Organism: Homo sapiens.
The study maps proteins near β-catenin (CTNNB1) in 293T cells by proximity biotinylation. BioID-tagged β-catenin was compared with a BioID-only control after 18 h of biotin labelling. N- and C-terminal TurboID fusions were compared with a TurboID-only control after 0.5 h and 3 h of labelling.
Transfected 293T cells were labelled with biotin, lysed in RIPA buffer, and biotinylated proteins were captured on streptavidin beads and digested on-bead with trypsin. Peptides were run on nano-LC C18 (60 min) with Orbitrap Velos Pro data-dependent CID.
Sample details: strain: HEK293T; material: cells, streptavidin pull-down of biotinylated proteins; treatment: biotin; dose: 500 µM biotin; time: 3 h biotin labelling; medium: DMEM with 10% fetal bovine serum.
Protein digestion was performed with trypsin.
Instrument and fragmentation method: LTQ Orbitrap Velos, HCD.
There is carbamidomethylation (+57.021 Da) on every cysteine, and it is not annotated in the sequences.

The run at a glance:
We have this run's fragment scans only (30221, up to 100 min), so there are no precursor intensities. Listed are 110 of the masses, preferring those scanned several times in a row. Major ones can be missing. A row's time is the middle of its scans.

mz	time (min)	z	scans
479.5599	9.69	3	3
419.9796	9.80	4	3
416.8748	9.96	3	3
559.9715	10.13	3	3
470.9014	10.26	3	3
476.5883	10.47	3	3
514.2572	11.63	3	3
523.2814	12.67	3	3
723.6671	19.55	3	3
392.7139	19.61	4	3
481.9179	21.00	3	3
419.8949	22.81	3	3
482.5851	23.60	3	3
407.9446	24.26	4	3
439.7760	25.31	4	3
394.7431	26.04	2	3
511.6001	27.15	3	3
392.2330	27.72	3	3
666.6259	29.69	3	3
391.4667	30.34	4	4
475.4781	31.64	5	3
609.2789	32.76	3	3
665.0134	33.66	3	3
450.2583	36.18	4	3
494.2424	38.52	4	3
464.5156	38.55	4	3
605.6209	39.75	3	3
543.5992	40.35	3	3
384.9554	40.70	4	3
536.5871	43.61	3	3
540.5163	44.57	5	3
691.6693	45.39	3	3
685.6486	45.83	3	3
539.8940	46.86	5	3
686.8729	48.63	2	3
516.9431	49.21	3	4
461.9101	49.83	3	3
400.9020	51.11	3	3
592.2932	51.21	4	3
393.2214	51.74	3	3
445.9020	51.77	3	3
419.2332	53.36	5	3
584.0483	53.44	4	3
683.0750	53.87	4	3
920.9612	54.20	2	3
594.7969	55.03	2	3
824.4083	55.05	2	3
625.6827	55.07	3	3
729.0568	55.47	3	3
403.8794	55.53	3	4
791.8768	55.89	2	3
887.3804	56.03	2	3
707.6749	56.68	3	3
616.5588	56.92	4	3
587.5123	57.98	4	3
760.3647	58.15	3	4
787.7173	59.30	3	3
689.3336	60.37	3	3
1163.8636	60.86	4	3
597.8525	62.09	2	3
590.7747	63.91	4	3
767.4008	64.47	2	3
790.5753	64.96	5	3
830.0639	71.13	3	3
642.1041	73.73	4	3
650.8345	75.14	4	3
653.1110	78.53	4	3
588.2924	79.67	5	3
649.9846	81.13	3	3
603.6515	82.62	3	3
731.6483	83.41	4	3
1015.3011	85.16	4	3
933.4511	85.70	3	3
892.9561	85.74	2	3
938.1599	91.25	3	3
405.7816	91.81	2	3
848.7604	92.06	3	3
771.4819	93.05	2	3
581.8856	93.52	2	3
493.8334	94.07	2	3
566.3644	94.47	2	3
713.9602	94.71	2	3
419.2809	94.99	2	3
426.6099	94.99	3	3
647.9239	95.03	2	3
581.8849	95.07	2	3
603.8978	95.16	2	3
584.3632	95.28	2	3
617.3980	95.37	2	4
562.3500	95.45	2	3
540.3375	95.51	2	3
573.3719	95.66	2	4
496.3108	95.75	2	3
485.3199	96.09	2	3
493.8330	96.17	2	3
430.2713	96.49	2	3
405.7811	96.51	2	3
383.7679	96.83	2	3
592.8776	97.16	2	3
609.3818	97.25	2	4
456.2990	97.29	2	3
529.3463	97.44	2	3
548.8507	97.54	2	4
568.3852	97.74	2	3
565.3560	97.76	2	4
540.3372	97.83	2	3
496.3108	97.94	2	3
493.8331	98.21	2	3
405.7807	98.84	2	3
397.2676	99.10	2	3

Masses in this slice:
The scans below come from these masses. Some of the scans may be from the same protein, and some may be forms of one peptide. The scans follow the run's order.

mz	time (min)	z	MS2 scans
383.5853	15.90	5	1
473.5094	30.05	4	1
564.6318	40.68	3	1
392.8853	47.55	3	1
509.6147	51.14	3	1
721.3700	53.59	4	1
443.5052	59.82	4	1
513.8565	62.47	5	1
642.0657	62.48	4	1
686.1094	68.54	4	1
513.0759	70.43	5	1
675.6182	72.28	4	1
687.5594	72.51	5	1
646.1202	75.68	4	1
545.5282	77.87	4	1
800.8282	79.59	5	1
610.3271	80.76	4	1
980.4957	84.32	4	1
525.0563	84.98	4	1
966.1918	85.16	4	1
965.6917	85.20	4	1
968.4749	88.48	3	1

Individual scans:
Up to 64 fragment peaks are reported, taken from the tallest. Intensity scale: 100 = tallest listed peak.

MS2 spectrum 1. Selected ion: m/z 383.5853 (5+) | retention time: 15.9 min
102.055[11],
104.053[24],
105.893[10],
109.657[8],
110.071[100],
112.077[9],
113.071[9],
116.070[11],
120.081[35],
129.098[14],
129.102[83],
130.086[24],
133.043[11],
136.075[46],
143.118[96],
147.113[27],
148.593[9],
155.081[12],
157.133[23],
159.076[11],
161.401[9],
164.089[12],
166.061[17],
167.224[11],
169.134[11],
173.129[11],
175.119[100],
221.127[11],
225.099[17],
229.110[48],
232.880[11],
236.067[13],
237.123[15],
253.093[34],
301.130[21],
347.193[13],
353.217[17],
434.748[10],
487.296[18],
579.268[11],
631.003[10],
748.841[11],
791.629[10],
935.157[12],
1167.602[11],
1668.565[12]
First choice: unidentified

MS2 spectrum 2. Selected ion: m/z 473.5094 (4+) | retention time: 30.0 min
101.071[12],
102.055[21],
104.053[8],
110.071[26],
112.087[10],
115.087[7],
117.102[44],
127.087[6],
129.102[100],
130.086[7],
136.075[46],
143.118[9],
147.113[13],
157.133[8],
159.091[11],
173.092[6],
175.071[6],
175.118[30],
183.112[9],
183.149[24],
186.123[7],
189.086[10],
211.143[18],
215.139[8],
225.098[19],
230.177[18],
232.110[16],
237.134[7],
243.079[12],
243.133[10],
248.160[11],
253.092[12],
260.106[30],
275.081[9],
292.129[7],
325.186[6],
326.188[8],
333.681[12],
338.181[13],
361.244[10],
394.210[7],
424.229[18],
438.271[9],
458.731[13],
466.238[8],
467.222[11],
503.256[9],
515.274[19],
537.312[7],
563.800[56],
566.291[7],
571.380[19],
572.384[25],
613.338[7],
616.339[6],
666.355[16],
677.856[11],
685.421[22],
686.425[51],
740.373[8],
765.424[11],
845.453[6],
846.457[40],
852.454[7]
First choice: AKSHLEVPLEENVNRR
Confidence: very strong, 99%
From: Coiled-coil domain-containing protein 124 (CCDC124, Q96CT7)
Fragment assignments: 102.06 is immonium E, 110.07 is immonium H, 112.09 is immonium R-NH3, 175.12 is y1, 183.11 is b2-NH3, 333.68 is b6^2, 338.18 is SHL internal, 394.21 is y6^2, 424.23 is b4, 458.73 is y7^2, 467.22 is SHLE internal, 515.27 is y8^2, 537.31 is b5, 563.80 is y9^2, 613.34 is y10^2, 666.36 is b6, 677.86 is y11^2, 765.42 is b7, 845.45 is b8-NH3

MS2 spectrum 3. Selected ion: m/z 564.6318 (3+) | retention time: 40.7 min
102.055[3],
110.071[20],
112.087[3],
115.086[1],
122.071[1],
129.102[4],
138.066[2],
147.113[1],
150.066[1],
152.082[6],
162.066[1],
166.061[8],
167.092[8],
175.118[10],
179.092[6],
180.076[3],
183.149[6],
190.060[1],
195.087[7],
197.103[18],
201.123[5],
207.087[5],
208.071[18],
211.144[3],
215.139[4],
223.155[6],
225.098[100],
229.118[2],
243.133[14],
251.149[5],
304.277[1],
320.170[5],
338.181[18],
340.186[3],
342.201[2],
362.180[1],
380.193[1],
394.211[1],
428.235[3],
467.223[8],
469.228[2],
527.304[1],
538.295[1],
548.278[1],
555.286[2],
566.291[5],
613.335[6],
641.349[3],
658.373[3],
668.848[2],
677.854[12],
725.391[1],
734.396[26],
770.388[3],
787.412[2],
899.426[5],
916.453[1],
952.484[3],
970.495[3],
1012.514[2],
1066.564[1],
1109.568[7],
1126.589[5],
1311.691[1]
Compared with scan 2, the neutral mass is about 199.13 Da lighter. The peaks in common include scan 2's y1, y6^2, y10^2 and y11^2. Shifted by that mass: scan 2's b4 to 225.10 (b2 here), b5 to 338.18 (b3 here), b6 to 467.22 (b4 here), b7 to 566.29 (b5 here).
First choice: SHLEVPLEENVNRR
Confidence: very strong, 99%
From: Coiled-coil domain-containing protein 124 (CCDC124, Q96CT7)
Fragment assignments: 102.06 is immonium E, 110.07 is immonium H, 112.09 is immonium R-NH3, 175.12 is y1, 183.15 is PL-CO internal, 197.10 is a2, 201.12 is EV-CO internal, 207.09 is b2-H2O, 211.14 is PL internal, 215.14 is LE-CO internal, 223.16 is HL-CO internal, 225.10 is b2, 229.12 is EV internal, 243.13 is LE internal, 251.15 is HL internal, 320.17 is b3-H2O, 338.18 is b3, 340.19 is PLE internal, 342.20 is LEV internal, 362.18 is HLE-H2O internal, 380.19 is HLE internal, 394.21 is y6^2, 428.24 is y3-NH3, 467.22 is b4, 469.23 is PLEE internal, 527.30 is y4-NH3, 538.30 is a5, 548.28 is b5-H2O, 555.29 is y9-NH3^2, 566.29 is b5, 613.34 is y10^2, 641.35 is y5-NH3, 658.37 is y5, 668.85 is y11-H2O^2, 677.85 is y11^2, 725.39 is y12-H2O^2, 734.40 is y12^2, 770.39 is y6-NH3, 787.41 is y6, 899.43 is y7-NH3, 916.45 is y7, 1012.51 is y8-NH3, 1109.57 is y9-NH3, 1126.59 is y9

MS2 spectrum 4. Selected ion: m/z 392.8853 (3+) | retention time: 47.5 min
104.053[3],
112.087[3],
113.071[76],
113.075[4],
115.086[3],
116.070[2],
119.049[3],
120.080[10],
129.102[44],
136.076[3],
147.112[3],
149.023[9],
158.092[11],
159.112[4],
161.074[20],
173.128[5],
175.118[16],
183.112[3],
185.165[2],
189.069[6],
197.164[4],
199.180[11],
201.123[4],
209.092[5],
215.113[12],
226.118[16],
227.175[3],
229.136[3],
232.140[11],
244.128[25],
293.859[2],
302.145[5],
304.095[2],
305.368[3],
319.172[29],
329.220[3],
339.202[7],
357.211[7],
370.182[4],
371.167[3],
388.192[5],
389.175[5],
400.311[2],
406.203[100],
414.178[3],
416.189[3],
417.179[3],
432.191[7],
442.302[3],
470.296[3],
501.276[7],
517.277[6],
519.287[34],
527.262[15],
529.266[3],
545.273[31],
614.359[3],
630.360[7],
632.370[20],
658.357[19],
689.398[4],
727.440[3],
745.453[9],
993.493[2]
First choice: GMDKILLSSGR
Confidence: very strong, 99%
From: T-complex protein 1 subunit beta (CCT2, P78371)
Fragment assignments: 104.05 is immonium M, 112.09 is immonium R-NH3, 158.09 is y1-NH3, 161.07 is a2, 173.13 is LS-CO internal, 175.12 is y1, 183.11 is LS-H2O internal, 189.07 is b2, 199.18 is IL-CO internal, 201.12 is LS internal, 215.11 is y2-NH3, 227.18 is IL internal, 232.14 is y2, 244.13 is DK internal, 302.15 is y3-NH3, 304.10 is b3, 319.17 is y3, 357.21 is DKI internal, 388.19 is y4-H2O, 389.18 is y4-NH3, 406.20 is y4, 414.18 is b4-H2O, 432.19 is b4, 470.30 is DKIL internal, 501.28 is y5-H2O, 517.28 is a5, 519.29 is y5, 527.26 is b5-H2O, 545.27 is b5, 614.36 is y6-H2O, 630.36 is a6, 632.37 is y6, 658.36 is b6, 727.44 is y7-H2O, 745.45 is y7

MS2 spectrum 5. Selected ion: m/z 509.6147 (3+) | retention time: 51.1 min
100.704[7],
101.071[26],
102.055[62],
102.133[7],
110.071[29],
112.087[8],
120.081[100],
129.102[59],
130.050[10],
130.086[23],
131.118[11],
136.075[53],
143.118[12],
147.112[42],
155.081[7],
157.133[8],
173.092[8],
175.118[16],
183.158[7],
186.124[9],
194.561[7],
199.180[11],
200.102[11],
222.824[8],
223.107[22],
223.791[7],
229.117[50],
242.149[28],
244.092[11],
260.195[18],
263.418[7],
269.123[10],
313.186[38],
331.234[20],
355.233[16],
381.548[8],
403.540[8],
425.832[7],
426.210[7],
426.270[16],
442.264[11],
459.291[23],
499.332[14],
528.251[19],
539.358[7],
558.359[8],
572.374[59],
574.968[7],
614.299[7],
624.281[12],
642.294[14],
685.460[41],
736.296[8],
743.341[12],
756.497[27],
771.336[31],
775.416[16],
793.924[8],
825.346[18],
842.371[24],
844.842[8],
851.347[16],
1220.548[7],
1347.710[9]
First choice: ERNQNEALLQAIK
Confidence: very strong, 99%
From: Tetratricopeptide repeat protein 4 (TTC4, O95801)
Fragment assignments: 101.07 is immonium Q, 102.06 is a1, 112.09 is immonium R-NH3, 129.10 is y1-H2O, 130.09 is y1-NH3, 147.11 is y1, 260.20 is y2, 269.12 is b2-NH3, 313.19 is LQA internal, 331.23 is y3, 355.23 is LLQ internal, 426.27 is ALLQ internal, 442.26 is y4-NH3, 459.29 is y4, 528.25 is b4, 572.37 is y5, 614.30 is a5, 624.28 is b5-H2O, 642.29 is b5, 685.46 is y6, 743.34 is a6, 756.50 is y7, 771.34 is b6, 825.35 is b7-NH3, 842.37 is b7

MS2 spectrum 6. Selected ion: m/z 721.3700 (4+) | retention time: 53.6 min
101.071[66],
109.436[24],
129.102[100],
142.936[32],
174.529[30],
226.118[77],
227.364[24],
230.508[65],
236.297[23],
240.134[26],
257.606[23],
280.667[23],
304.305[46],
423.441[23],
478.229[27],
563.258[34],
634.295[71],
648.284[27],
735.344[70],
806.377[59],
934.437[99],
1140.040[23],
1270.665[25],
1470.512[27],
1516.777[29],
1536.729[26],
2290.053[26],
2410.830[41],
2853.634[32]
First choice: EKPQISAAQSTQPQKQVVQATAEQMR
Confidence: weak, 60%
From: Ubiquitin-associated protein 2 (UBAP2, Q5T6F2), if the peptide is right
Fragment assignments: 101.07 is immonium Q, 240.13 is b2-H2O, 563.26 is y4, 634.30 is y5, 735.34 is y6, 806.38 is y7, 934.44 is y8, 1516.78 is y13

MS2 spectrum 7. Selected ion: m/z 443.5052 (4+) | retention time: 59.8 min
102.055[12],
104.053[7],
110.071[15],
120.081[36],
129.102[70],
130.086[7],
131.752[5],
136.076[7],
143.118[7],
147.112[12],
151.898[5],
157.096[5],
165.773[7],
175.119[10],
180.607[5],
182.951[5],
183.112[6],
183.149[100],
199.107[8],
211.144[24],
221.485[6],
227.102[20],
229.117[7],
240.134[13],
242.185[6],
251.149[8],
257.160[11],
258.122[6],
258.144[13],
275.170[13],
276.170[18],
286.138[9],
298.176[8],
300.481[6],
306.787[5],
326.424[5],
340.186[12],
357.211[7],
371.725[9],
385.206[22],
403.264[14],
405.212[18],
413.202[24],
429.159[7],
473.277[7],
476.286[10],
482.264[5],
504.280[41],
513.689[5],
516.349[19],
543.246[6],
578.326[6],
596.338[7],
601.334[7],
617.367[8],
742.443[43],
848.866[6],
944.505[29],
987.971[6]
First choice: FKEVIPISDPELKQK
Confidence: very strong, 99%
From: Serine/threonine-protein phosphatase 4 regulatory subunit 3A (PPP4R3A, Q6IN85)
Fragment assignments: 102.06 is immonium E, 120.08 is immonium F, 129.10 is y1-H2O, 130.09 is y1-NH3, 147.11 is y1, 257.16 is y2-H2O, 258.14 is y2-NH3, 275.17 is y2, 276.17 is b2, 298.18 is PIS internal, 340.19 is PEL internal, 357.21 is KEV internal, 371.73 is y6^2, 403.26 is y3, 405.21 is b3, 413.20 is PISD internal, 429.16 is SDPE internal, 476.29 is a4, 504.28 is b4, 516.35 is y4, 596.34 is PELKQ internal, 617.37 is b5, 742.44 is y6, 944.51 is y8

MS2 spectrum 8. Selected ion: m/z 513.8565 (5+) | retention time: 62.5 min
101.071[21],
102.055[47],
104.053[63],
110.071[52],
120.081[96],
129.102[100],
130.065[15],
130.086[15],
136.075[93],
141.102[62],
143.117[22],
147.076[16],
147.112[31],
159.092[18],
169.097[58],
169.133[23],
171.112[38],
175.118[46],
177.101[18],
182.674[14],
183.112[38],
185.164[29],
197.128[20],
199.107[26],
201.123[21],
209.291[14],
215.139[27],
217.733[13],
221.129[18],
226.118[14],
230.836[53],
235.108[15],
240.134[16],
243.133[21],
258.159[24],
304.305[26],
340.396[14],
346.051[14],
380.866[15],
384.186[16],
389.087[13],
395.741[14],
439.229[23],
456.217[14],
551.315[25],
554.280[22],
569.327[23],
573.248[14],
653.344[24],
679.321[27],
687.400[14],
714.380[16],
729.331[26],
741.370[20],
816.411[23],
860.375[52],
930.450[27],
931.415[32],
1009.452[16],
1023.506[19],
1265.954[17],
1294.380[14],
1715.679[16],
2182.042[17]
First choice: KKDSETSFVPTNMAVNYVQHNR
Confidence: strong, 90%
From: Splicing factor C9orf78 (C9orf78, Q9NZ63)
Fragment assignments: 101.07 is immonium Q, 102.06 is immonium E, 104.05 is immonium M, 110.07 is immonium H, 120.08 is immonium F, 129.10 is b2^2, 136.08 is immonium Y, 175.12 is y1, 221.13 is b4-H2O^2, 554.28 is y4, 653.34 is y5, 816.41 is y6, 930.45 is y7

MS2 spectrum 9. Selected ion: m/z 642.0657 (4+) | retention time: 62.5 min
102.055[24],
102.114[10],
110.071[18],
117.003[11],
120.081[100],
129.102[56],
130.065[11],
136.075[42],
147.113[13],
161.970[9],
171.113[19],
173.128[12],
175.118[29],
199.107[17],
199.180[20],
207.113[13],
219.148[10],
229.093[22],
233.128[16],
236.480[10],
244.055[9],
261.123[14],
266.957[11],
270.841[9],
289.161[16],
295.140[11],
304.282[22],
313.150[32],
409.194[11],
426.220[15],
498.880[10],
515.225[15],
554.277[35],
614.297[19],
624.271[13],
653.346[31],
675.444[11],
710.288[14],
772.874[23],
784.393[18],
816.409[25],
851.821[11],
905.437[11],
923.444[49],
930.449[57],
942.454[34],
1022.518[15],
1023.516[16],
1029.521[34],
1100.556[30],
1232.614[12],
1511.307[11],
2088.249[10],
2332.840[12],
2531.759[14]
The same neutral mass as scan 8, at another charge and at about the same time. The peaks in common include scan 8's b2^2, y1, y4, y5, y6 and y7.
First choice: KKDSETSFVPTNMAVNYVQHNR
Confidence: very strong, 99%
From: Splicing factor C9orf78 (C9orf78, Q9NZ63)
Fragment assignments: 102.06 is immonium E, 110.07 is immonium H, 120.08 is immonium F, 129.10 is b2^2, 136.08 is immonium Y, 171.11 is AV internal, 175.12 is y1, 199.11 is PT internal, 289.16 is y2, 295.14 is PTN-H2O internal, 313.15 is PTN internal, 409.19 is y3-NH3, 426.22 is y3, 515.23 is PTNMA internal, 554.28 is y4, 614.30 is PTNMAV internal, 653.35 is y5, 816.41 is y6, 905.44 is b8-H2O, 923.44 is b8, 930.45 is y7, 1022.52 is b9, 1023.52 is b9 13C, 1029.52 is y8, 1100.56 is y9

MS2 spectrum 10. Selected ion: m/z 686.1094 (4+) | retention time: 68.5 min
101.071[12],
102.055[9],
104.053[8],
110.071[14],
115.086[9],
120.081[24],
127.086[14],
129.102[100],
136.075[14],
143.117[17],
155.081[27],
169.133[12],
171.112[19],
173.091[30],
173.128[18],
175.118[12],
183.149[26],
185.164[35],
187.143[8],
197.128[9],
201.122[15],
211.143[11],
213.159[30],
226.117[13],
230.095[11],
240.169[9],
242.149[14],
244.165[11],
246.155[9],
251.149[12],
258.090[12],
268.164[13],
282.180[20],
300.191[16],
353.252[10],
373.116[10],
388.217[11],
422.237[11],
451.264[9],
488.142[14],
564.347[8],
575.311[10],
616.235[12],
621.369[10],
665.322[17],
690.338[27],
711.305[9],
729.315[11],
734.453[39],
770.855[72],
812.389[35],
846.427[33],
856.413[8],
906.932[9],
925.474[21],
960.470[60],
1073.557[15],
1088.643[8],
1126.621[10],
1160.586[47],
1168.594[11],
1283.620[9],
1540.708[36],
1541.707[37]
First choice: IGPIKPAGPVTAVPCDDKIFYNSGPK
Confidence: strong, 90%
From: Isoform 3 of Tudor domain-containing protein 3 (TDRD3, Q9H7E2-3) (or a close relative)
Fragment assignments: 120.08 is immonium F, 129.10 is y1-H2O, 136.08 is immonium Y, 143.12 is a2, 171.11 is b2, 226.12 is PAG internal, 240.17 is a3, 244.17 is y2, 268.16 is b3, 373.12 is PCD internal, 388.22 is y4, 422.24 is PAGPV internal, 488.14 is PCDD internal, 564.35 is PIKPAG internal, 616.24 is PCDDK internal, 665.32 is y6, 734.45 is b8, 770.86 is y13^2, 812.39 is y7, 925.47 is y8, 1168.59 is y10, 1283.62 is y11, 1540.71 is y13, 1541.71 is y13 13C

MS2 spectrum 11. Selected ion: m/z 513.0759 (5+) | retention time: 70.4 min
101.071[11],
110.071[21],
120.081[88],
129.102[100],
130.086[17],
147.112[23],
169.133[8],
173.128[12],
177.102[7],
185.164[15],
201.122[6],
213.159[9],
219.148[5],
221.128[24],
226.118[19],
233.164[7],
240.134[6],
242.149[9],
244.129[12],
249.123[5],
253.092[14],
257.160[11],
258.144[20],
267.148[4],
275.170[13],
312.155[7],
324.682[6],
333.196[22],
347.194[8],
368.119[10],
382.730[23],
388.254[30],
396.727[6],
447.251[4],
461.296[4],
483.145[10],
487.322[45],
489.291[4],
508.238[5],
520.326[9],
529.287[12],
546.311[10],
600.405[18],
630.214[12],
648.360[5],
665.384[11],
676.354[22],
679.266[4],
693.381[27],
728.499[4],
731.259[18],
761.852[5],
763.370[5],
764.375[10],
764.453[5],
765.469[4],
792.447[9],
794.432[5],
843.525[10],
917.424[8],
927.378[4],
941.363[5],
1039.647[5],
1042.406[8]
First choice: FGQLGLNDENDRYVPNLLKSLR
Confidence: weak, 45%
Next best: QIPAYYKIFDNIDRSVIYSQK - very weak, 15%
More than one peptide fits the precursor and some of the fragments.
From: Probable E3 ubiquitin-protein ligase HERC4 (HERC4, Q5GLZ8), if the peptide is right
Fragment assignments for the first candidate: 101.07 is immonium Q, 120.08 is immonium F, 177.10 is a2, 520.33 is y9^2, 761.85 is b13^2, 843.53 is y7, 1039.65 is y9

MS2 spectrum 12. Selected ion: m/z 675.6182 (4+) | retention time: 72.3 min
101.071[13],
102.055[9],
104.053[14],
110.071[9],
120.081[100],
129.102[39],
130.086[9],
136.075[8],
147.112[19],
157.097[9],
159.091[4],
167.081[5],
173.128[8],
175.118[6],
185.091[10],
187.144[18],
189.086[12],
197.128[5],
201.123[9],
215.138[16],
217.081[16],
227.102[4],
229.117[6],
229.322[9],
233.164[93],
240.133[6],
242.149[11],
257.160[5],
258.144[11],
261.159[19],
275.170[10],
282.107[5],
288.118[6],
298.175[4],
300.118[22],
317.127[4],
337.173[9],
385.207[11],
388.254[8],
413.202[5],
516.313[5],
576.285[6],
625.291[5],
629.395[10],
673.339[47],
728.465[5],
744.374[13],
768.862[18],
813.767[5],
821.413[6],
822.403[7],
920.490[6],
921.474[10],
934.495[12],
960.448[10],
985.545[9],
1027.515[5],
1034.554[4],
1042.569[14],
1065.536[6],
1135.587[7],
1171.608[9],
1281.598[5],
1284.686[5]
First choice: FLPSDINSGKVEKLEGPCVLQIQK
Confidence: strong, 90%
From: Isoform 3 of Tudor domain-containing protein 3 (TDRD3, Q9H7E2-3)
Fragment assignments: 101.07 is immonium Q, 102.06 is immonium E, 120.08 is immonium F, 129.10 is y1-H2O, 130.09 is y1-NH3, 147.11 is y1, 157.10 is PS-CO internal, 167.08 is PS-H2O internal, 185.09 is PS internal, 201.12 is DI-CO internal, 229.12 is DI internal, 233.16 is a2, 242.15 is LQ internal, 257.16 is y2-H2O, 258.14 is y2-NH3, 261.16 is b2, 275.17 is y2, 282.11 is PSD-H2O internal, 298.18 is LPS internal, 300.12 is PSD internal, 388.25 is y3, 413.20 is LPSD internal, 516.31 is y4, 629.40 is y5, 728.47 is y6, 813.77 is y22^3, 985.55 is y8, 1027.52 is b19-NH3^2, 1042.57 is y9, 1171.61 is y10, 1284.69 is y11

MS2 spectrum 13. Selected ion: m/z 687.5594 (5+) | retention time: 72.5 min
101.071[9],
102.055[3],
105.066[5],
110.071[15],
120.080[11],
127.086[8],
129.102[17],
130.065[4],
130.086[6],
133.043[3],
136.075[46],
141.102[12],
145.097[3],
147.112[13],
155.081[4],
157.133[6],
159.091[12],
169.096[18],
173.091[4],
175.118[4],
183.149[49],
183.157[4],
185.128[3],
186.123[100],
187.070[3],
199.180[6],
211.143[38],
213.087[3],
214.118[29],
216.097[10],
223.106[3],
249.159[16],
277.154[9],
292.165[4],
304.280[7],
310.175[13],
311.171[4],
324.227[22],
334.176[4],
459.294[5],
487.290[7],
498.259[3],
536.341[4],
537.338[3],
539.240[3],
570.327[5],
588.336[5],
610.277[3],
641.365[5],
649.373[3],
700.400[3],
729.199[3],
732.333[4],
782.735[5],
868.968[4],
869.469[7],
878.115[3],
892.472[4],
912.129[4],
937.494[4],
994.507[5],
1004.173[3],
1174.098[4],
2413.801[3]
First choice: NVPILYTASQACLQHPDVAAYKANRDLIYK as its M+1 isotope
Confidence: moderate, 70%
Next best: NVPILYTASQACLQ[Deamidated]HPDVAAYKANRDLIYK - very weak, 15%
A deamidated peptide is hard to tell from a heavier isotope of the unmodified one.
From: Catenin alpha-1 (CTNNA1, P35221)
Fragment assignments for the first candidate: 101.07 is immonium Q, 110.07 is immonium H, 129.10 is y1-H2O, 130.09 is y1-NH3, 133.04 is immonium C(cam), 136.08 is immonium Y, 145.10 is TA-CO internal, 147.11 is y1, 155.08 is TA-H2O internal, 173.09 is TA internal, 183.15 is PI-CO internal, 186.12 is a2, 211.14 is PI internal, 213.09 is PD internal, 214.12 is b2, 216.10 is SQ internal, 249.16 is LY-CO internal, 277.15 is LY internal, 292.17 is y2-H2O, 310.18 is y2, 311.17 is b3, 324.23 is PIL internal, 487.29 is PILY internal, 536.34 is y4, 537.34 is b5, 539.24 is CLQH internal, 588.34 is PILYT internal, 700.40 is b6, 782.74 is y20^3, 868.97 is y15^2, 869.47 is y15^2 13C, 878.12 is y23^3, 937.49 is y16^2, 1004.17 is b27^3

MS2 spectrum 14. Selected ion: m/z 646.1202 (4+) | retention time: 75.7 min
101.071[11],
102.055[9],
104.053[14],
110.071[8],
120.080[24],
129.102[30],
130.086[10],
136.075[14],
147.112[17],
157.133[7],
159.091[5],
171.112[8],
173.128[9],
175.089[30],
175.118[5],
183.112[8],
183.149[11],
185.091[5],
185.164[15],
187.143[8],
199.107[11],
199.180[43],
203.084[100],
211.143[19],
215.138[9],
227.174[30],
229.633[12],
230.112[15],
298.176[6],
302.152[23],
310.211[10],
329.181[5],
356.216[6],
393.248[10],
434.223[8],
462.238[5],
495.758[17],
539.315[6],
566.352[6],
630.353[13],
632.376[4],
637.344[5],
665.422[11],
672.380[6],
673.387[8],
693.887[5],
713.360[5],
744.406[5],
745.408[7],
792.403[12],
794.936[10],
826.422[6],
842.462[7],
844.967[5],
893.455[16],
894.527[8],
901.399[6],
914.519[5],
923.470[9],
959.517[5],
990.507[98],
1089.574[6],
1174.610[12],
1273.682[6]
First choice: LLEPLVTQVTTLVNTNSKGPSNKK
Confidence: very strong, 99%
From: Catenin alpha-1 (CTNNA1, P35221)
Fragment assignments: 101.07 is immonium Q, 102.06 is immonium E, 129.10 is y1-H2O, 130.09 is y1-NH3, 147.11 is y1, 199.18 is a2, 227.17 is b2, 310.21 is PLV internal, 329.18 is VTQ internal, 356.22 is b3, 539.32 is PLVTQ internal, 566.35 is b5, 630.35 is y6, 637.34 is y12^2, 665.42 is b6, 693.89 is y13^2, 744.41 is y14^2, 794.94 is y15^2, 894.53 is b8, 959.52 is y9, 1174.61 is y11, 1273.68 is y12

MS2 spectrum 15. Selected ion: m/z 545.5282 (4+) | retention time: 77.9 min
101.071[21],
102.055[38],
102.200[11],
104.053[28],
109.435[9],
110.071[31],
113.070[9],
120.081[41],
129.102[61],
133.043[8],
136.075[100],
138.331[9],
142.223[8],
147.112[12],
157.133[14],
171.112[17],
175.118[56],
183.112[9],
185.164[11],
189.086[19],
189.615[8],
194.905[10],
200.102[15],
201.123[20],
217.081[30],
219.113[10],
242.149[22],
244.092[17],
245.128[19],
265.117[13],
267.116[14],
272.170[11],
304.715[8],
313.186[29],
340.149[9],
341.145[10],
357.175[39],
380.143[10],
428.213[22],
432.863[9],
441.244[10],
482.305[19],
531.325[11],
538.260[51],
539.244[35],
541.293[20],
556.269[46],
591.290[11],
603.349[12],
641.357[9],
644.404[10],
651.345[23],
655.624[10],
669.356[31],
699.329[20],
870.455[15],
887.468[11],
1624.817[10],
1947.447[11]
First choice: QALQDLLSEYMGNAGRKER
Confidence: very strong, 99%
From: Catenin alpha-1 (CTNNA1, P35221)
Fragment assignments: 101.07 is a1, 102.06 is immonium E, 104.05 is immonium M, 136.08 is immonium Y, 175.12 is y1, 183.11 is LS-H2O internal, 189.09 is SE-CO internal, 200.10 is b2, 201.12 is LS internal, 217.08 is SE internal, 242.15 is LQ internal, 244.09 is QD internal, 313.19 is b3, 357.18 is LQD internal, 380.14 is SEY internal, 428.21 is ALQD internal, 441.24 is b4, 538.26 is b5-H2O, 539.24 is b5-NH3, 556.27 is b5, 591.29 is y10^2, 641.36 is a6, 651.35 is b6-H2O, 669.36 is b6, 699.33 is y12^2, 870.46 is y8-NH3, 887.47 is y8

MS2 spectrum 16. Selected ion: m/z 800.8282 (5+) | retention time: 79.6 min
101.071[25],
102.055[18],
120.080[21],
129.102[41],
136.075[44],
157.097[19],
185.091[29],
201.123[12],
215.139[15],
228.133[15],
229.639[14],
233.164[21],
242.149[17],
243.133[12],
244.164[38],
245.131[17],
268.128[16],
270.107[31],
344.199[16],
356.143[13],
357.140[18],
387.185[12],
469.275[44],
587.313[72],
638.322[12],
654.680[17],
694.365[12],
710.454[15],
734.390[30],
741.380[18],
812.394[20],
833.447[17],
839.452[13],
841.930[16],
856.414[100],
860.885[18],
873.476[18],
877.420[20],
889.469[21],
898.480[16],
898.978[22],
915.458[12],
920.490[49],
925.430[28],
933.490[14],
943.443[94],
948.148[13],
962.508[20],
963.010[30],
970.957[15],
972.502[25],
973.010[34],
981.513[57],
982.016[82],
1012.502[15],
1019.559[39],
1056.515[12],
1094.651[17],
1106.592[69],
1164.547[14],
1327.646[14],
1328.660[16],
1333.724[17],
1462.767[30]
First choice: LRESTPGDSPSTVNKLLQLPSTTIENISVSVHQPQPK as its M+2 isotope
Confidence: strong, 95%
From: Ubiquitin-associated protein 2 (UBAP2, Q5T6F2)
Fragment assignments: 101.07 is immonium Q, 102.06 is immonium E, 129.10 is y1-H2O, 157.10 is SP-CO internal, 185.09 is SP internal, 201.12 is TV internal, 215.14 is TI internal, 228.13 is NI internal, 242.15 is LQ internal, 243.13 is IE internal, 244.16 is y2, 270.11 is PGD internal, 357.14 is PGDS internal, 387.19 is PSTT internal, 469.28 is y4, 587.31 is b5, 654.68 is y18^3, 734.39 is y6, 741.38 is b7, 833.45 is y7, 841.93 is b16^2, 856.41 is b8, 889.47 is y16^2, 898.48 is b17^2, 898.98 is b17^2 13C, 920.49 is y8, 925.43 is b9-H2O, 943.44 is b9, 962.51 is b18^2, 963.01 is b18^2 13C, 972.50 is y18-H2O^2, 973.01 is y18-NH3^2, 981.51 is y18^2, 982.02 is y18^2 13C, 1019.56 is y9, 1106.59 is y10, 1327.65 is b13, 1328.66 is b13 13C, 1333.72 is y12, 1462.77 is y13

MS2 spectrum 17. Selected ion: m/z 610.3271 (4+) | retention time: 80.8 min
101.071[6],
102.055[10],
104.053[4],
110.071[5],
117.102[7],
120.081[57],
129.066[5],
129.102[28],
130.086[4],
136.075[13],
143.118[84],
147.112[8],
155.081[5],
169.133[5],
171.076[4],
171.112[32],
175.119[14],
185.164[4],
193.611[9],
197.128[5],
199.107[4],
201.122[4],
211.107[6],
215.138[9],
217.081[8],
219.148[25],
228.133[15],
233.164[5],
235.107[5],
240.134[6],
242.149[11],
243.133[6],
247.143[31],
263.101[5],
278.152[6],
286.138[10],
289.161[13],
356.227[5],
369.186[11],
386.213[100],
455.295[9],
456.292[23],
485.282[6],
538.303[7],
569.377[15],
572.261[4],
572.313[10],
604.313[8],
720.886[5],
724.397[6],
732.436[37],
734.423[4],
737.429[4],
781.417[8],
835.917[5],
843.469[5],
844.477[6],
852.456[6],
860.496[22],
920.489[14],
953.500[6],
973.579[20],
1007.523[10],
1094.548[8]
First choice: VQKVALEDDGFRLFFTSVPGGR
Confidence: strong, 90%
From: Protein CUSTOS (CUSTOS, Q96C57)
Fragment assignments: 101.07 is immonium Q, 102.06 is immonium E, 120.08 is immonium F, 175.12 is y1, 193.61 is y4^2, 211.11 is b2-NH3, 219.15 is b4-H2O^2, 228.13 is b2, 289.16 is y3, 356.23 is b3, 369.19 is y4-NH3, 386.21 is y4, 455.30 is b4, 485.28 is y5, 572.31 is y6, 720.89 is y13^2, 835.92 is y15^2

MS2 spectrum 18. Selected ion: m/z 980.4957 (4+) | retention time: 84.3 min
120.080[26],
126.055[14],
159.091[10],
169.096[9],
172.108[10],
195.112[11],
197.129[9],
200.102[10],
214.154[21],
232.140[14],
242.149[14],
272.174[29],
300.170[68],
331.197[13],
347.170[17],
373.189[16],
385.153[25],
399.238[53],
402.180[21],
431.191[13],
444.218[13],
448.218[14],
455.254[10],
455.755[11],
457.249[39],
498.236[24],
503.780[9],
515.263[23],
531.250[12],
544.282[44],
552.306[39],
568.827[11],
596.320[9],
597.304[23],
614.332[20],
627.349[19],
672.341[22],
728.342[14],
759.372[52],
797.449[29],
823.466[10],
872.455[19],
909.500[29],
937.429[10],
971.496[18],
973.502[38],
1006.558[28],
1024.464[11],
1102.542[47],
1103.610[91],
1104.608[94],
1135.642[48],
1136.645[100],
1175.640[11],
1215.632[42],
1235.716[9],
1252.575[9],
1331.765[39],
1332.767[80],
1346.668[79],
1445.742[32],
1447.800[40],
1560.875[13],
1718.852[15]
First choice: QICLVMLETLSQSPQGRVMTIPYQPM[Oxidation]PASSPVICA
Confidence: very weak, 30%
Next best: QICLVMLETLSQSPQGRVM[Oxidation]TIPYQPMPASSPVICA - very weak, 25%
These differ only in where the modification sits.
From: Poly(rC)-binding protein 1 (PCBP1, Q15365), if the peptide is right
Fragment assignments for the first candidate: 214.15 is a2, 242.15 is b2, 385.15 is b3-NH3, 402.18 is b3, 498.24 is b4-NH3, 515.26 is b4, 596.32 is b5-H2O, 597.30 is b5-NH3, 614.33 is b5, 728.34 is b6-NH3, 971.50 is b17^2

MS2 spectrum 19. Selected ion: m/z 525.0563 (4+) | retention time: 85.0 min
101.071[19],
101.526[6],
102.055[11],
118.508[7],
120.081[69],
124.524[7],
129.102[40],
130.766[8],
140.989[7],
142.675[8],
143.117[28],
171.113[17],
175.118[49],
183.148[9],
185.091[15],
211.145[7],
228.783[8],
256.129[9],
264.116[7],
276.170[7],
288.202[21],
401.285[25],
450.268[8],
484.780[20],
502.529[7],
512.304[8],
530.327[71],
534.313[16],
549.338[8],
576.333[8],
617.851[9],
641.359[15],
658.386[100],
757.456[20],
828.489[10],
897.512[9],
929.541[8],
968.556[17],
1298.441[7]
First choice: FKKDPPLAAVTTAVQELLR
Confidence: very strong, 98%
From: Superkiller complex protein 2 (SKIC2, Q15477)
Fragment assignments: 101.07 is immonium Q, 102.06 is immonium E, 120.08 is immonium F, 143.12 is AV-CO internal, 171.11 is AV internal, 175.12 is y1, 183.15 is PL-CO internal, 211.15 is PL internal, 276.17 is b2, 288.20 is y2, 401.29 is y3, 450.27 is PPLAA internal, 484.78 is b9^2, 530.33 is y4, 534.31 is b10^2, 549.34 is PPLAAV internal, 641.36 is y5-NH3, 658.39 is y5, 757.46 is y6, 828.49 is y7, 897.51 is b8, 929.54 is y8, 968.56 is b9

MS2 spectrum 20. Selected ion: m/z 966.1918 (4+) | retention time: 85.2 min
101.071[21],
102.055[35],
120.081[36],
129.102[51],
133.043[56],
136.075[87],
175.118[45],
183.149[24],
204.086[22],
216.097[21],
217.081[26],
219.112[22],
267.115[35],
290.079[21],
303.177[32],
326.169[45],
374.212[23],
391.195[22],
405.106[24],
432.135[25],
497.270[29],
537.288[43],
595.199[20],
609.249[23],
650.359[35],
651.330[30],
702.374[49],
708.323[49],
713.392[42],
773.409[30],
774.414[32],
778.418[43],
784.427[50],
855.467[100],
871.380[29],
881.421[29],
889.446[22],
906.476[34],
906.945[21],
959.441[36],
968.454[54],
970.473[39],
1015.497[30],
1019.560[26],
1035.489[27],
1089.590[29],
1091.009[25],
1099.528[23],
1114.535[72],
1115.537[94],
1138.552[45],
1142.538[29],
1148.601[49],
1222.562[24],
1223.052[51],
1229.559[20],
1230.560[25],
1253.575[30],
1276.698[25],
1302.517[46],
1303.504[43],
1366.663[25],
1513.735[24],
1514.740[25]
First choice: NIRLSEAACEDEDSASEGLGELFLDGLSTENPHGAR as its M+2 isotope
Confidence: strong, 90%
From: Tetratricopeptide repeat protein 4 (TTC4, O95801)
Fragment assignments: 102.06 is immonium E, 120.08 is immonium F, 133.04 is immonium C(cam), 175.12 is y1, 303.18 is y3, 326.17 is y6^2, 405.11 is CED internal, 537.29 is y5, 651.33 is y6, 713.39 is b6, 784.43 is b7, 855.47 is b8, 881.42 is y8, 906.95 is y17^2, 968.45 is y9, 1015.50 is b9, 1138.55 is y11, 1253.58 is y12, 1366.66 is y13, 1513.74 is y14, 1514.74 is y14 13C

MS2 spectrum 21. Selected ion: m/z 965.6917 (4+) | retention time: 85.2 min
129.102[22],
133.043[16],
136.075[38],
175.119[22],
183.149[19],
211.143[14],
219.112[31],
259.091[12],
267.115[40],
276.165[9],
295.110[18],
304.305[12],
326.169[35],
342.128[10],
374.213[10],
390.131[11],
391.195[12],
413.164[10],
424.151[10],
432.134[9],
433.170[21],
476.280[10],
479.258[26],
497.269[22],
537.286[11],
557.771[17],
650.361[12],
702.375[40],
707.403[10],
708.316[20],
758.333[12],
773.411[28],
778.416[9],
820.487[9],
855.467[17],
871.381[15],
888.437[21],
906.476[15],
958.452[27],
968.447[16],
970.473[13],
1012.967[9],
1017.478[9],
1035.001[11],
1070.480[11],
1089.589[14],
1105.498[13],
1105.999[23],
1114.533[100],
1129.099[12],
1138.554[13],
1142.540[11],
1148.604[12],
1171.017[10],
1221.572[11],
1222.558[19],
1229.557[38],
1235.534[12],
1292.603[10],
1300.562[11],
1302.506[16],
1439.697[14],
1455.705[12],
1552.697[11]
First choice: NIRLSEAACEDEDSASEGLGELFLDGLSTENPHGAR
Confidence: weak, 60%
From: Tetratricopeptide repeat protein 4 (TTC4, O95801), if the peptide is right
Fragment assignments: 133.04 is immonium C(cam), 175.12 is y1, 326.17 is y6^2, 537.29 is y5, 855.47 is b8, 968.45 is y9, 1138.55 is y11, 1292.60 is y25-NH3^2

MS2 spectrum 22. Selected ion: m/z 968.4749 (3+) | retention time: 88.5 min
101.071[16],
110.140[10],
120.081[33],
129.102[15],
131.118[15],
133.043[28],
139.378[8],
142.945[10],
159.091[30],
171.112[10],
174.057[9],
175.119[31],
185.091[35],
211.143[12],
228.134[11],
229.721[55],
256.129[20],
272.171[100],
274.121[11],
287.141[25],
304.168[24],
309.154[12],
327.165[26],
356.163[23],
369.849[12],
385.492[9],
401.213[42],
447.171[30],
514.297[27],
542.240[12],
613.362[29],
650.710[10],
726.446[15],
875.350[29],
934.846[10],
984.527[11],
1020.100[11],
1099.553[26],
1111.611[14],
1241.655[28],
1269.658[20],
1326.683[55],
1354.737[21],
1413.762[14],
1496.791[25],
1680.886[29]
First choice: [Acetyl]-MLCWGNASFGQLGLGGIDEEIVLEPR
Confidence: very strong, 99%
From: Probable E3 ubiquitin-protein ligase HERC4 (HERC4, Q5GLZ8)
Fragment assignments: 101.07 is immonium Q, 120.08 is immonium F, 133.04 is immonium C(cam), 159.09 is immonium W, 171.11 is LG internal, 174.06 is b1, 175.12 is y1, 228.13 is GLG internal, 272.17 is y2, 274.12 is LC internal, 287.14 is b2, 401.21 is y3, 447.17 is b3, 514.30 is y4, 613.36 is y5, 726.45 is y6, 875.35 is b7, 984.53 is y8, 1099.55 is y9, 1269.66 is y11, 1326.68 is y12, 1496.79 is y14

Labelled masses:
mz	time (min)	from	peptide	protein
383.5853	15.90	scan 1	not assigned	-
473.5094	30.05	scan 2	AKSHLEVPLEENVNRR	CCDC124
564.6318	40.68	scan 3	SHLEVPLEENVNRR	CCDC124
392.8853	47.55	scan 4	GMDKILLSSGR	CCT2
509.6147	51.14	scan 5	ERNQNEALLQAIK	TTC4
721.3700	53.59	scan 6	EKPQISAAQSTQPQKQVVQATAEQMR (uncertain)	UBAP2, if the peptide is right
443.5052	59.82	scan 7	FKEVIPISDPELKQK	PPP4R3A
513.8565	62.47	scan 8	KKDSETSFVPTNMAVNYVQHNR	C9orf78
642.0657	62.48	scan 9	KKDSETSFVPTNMAVNYVQHNR	C9orf78
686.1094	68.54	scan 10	IGPIKPAGPVTAVPCDDKIFYNSGPK	TDRD3 (or a close relative)
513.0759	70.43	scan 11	FGQLGLNDENDRYVPNLLKSLR (only a guess)	HERC4, if the peptide is right
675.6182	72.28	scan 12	FLPSDINSGKVEKLEGPCVLQIQK	TDRD3
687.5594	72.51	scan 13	NVPILYTASQACLQHPDVAAYKANRDLIYK as its M+1 isotope (uncertain)	CTNNA1
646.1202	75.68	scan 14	LLEPLVTQVTTLVNTNSKGPSNKK	CTNNA1
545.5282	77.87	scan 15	QALQDLLSEYMGNAGRKER	CTNNA1
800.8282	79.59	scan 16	LRESTPGDSPSTVNKLLQLPSTTIENISVSVHQPQPK as its M+2 isotope	UBAP2
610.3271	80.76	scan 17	VQKVALEDDGFRLFFTSVPGGR	CUSTOS
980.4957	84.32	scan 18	QICLVMLETLSQSPQGRVMTIPYQPM[Oxidation]PASSPVICA (only a guess)	PCBP1, if the peptide is right
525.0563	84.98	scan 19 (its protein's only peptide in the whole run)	FKKDPPLAAVTTAVQELLR	SKIC2 (rests on one peptide)
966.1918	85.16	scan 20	NIRLSEAACEDEDSASEGLGELFLDGLSTENPHGAR as its M+2 isotope	TTC4
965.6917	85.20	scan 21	NIRLSEAACEDEDSASEGLGELFLDGLSTENPHGAR (uncertain)	TTC4, if the peptide is right
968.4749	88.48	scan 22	[Acetyl]-MLCWGNASFGQLGLGGIDEEIVLEPR	HERC4

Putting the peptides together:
- Scans 2 and 3: 2 peptides of Coiled-coil domain-containing protein 124 (CCDC124, Q96CT7). These scans cover residues 120-135 of its 223 residues.
- Scans 5 and 20: 2 peptides of Tetratricopeptide repeat protein 4 (TTC4, O95801). These scans cover residues 215-227 and 230-265 of its 387 residues. Scan 21 may belong here too.
- Scans 10 and 12: 2 peptides of Isoform 3 of Tudor domain-containing protein 3 (TDRD3, Q9H7E2-3). These scans cover residues 52-75 and 600-625 of its 744 residues. 1 of the peptides could also come from a close relative.
- Scans 13, 14 and 15: 3 peptides of Catenin alpha-1 (CTNNA1, P35221). These scans cover residues 28-51, 217-246 and 342-360 of its 906 residues.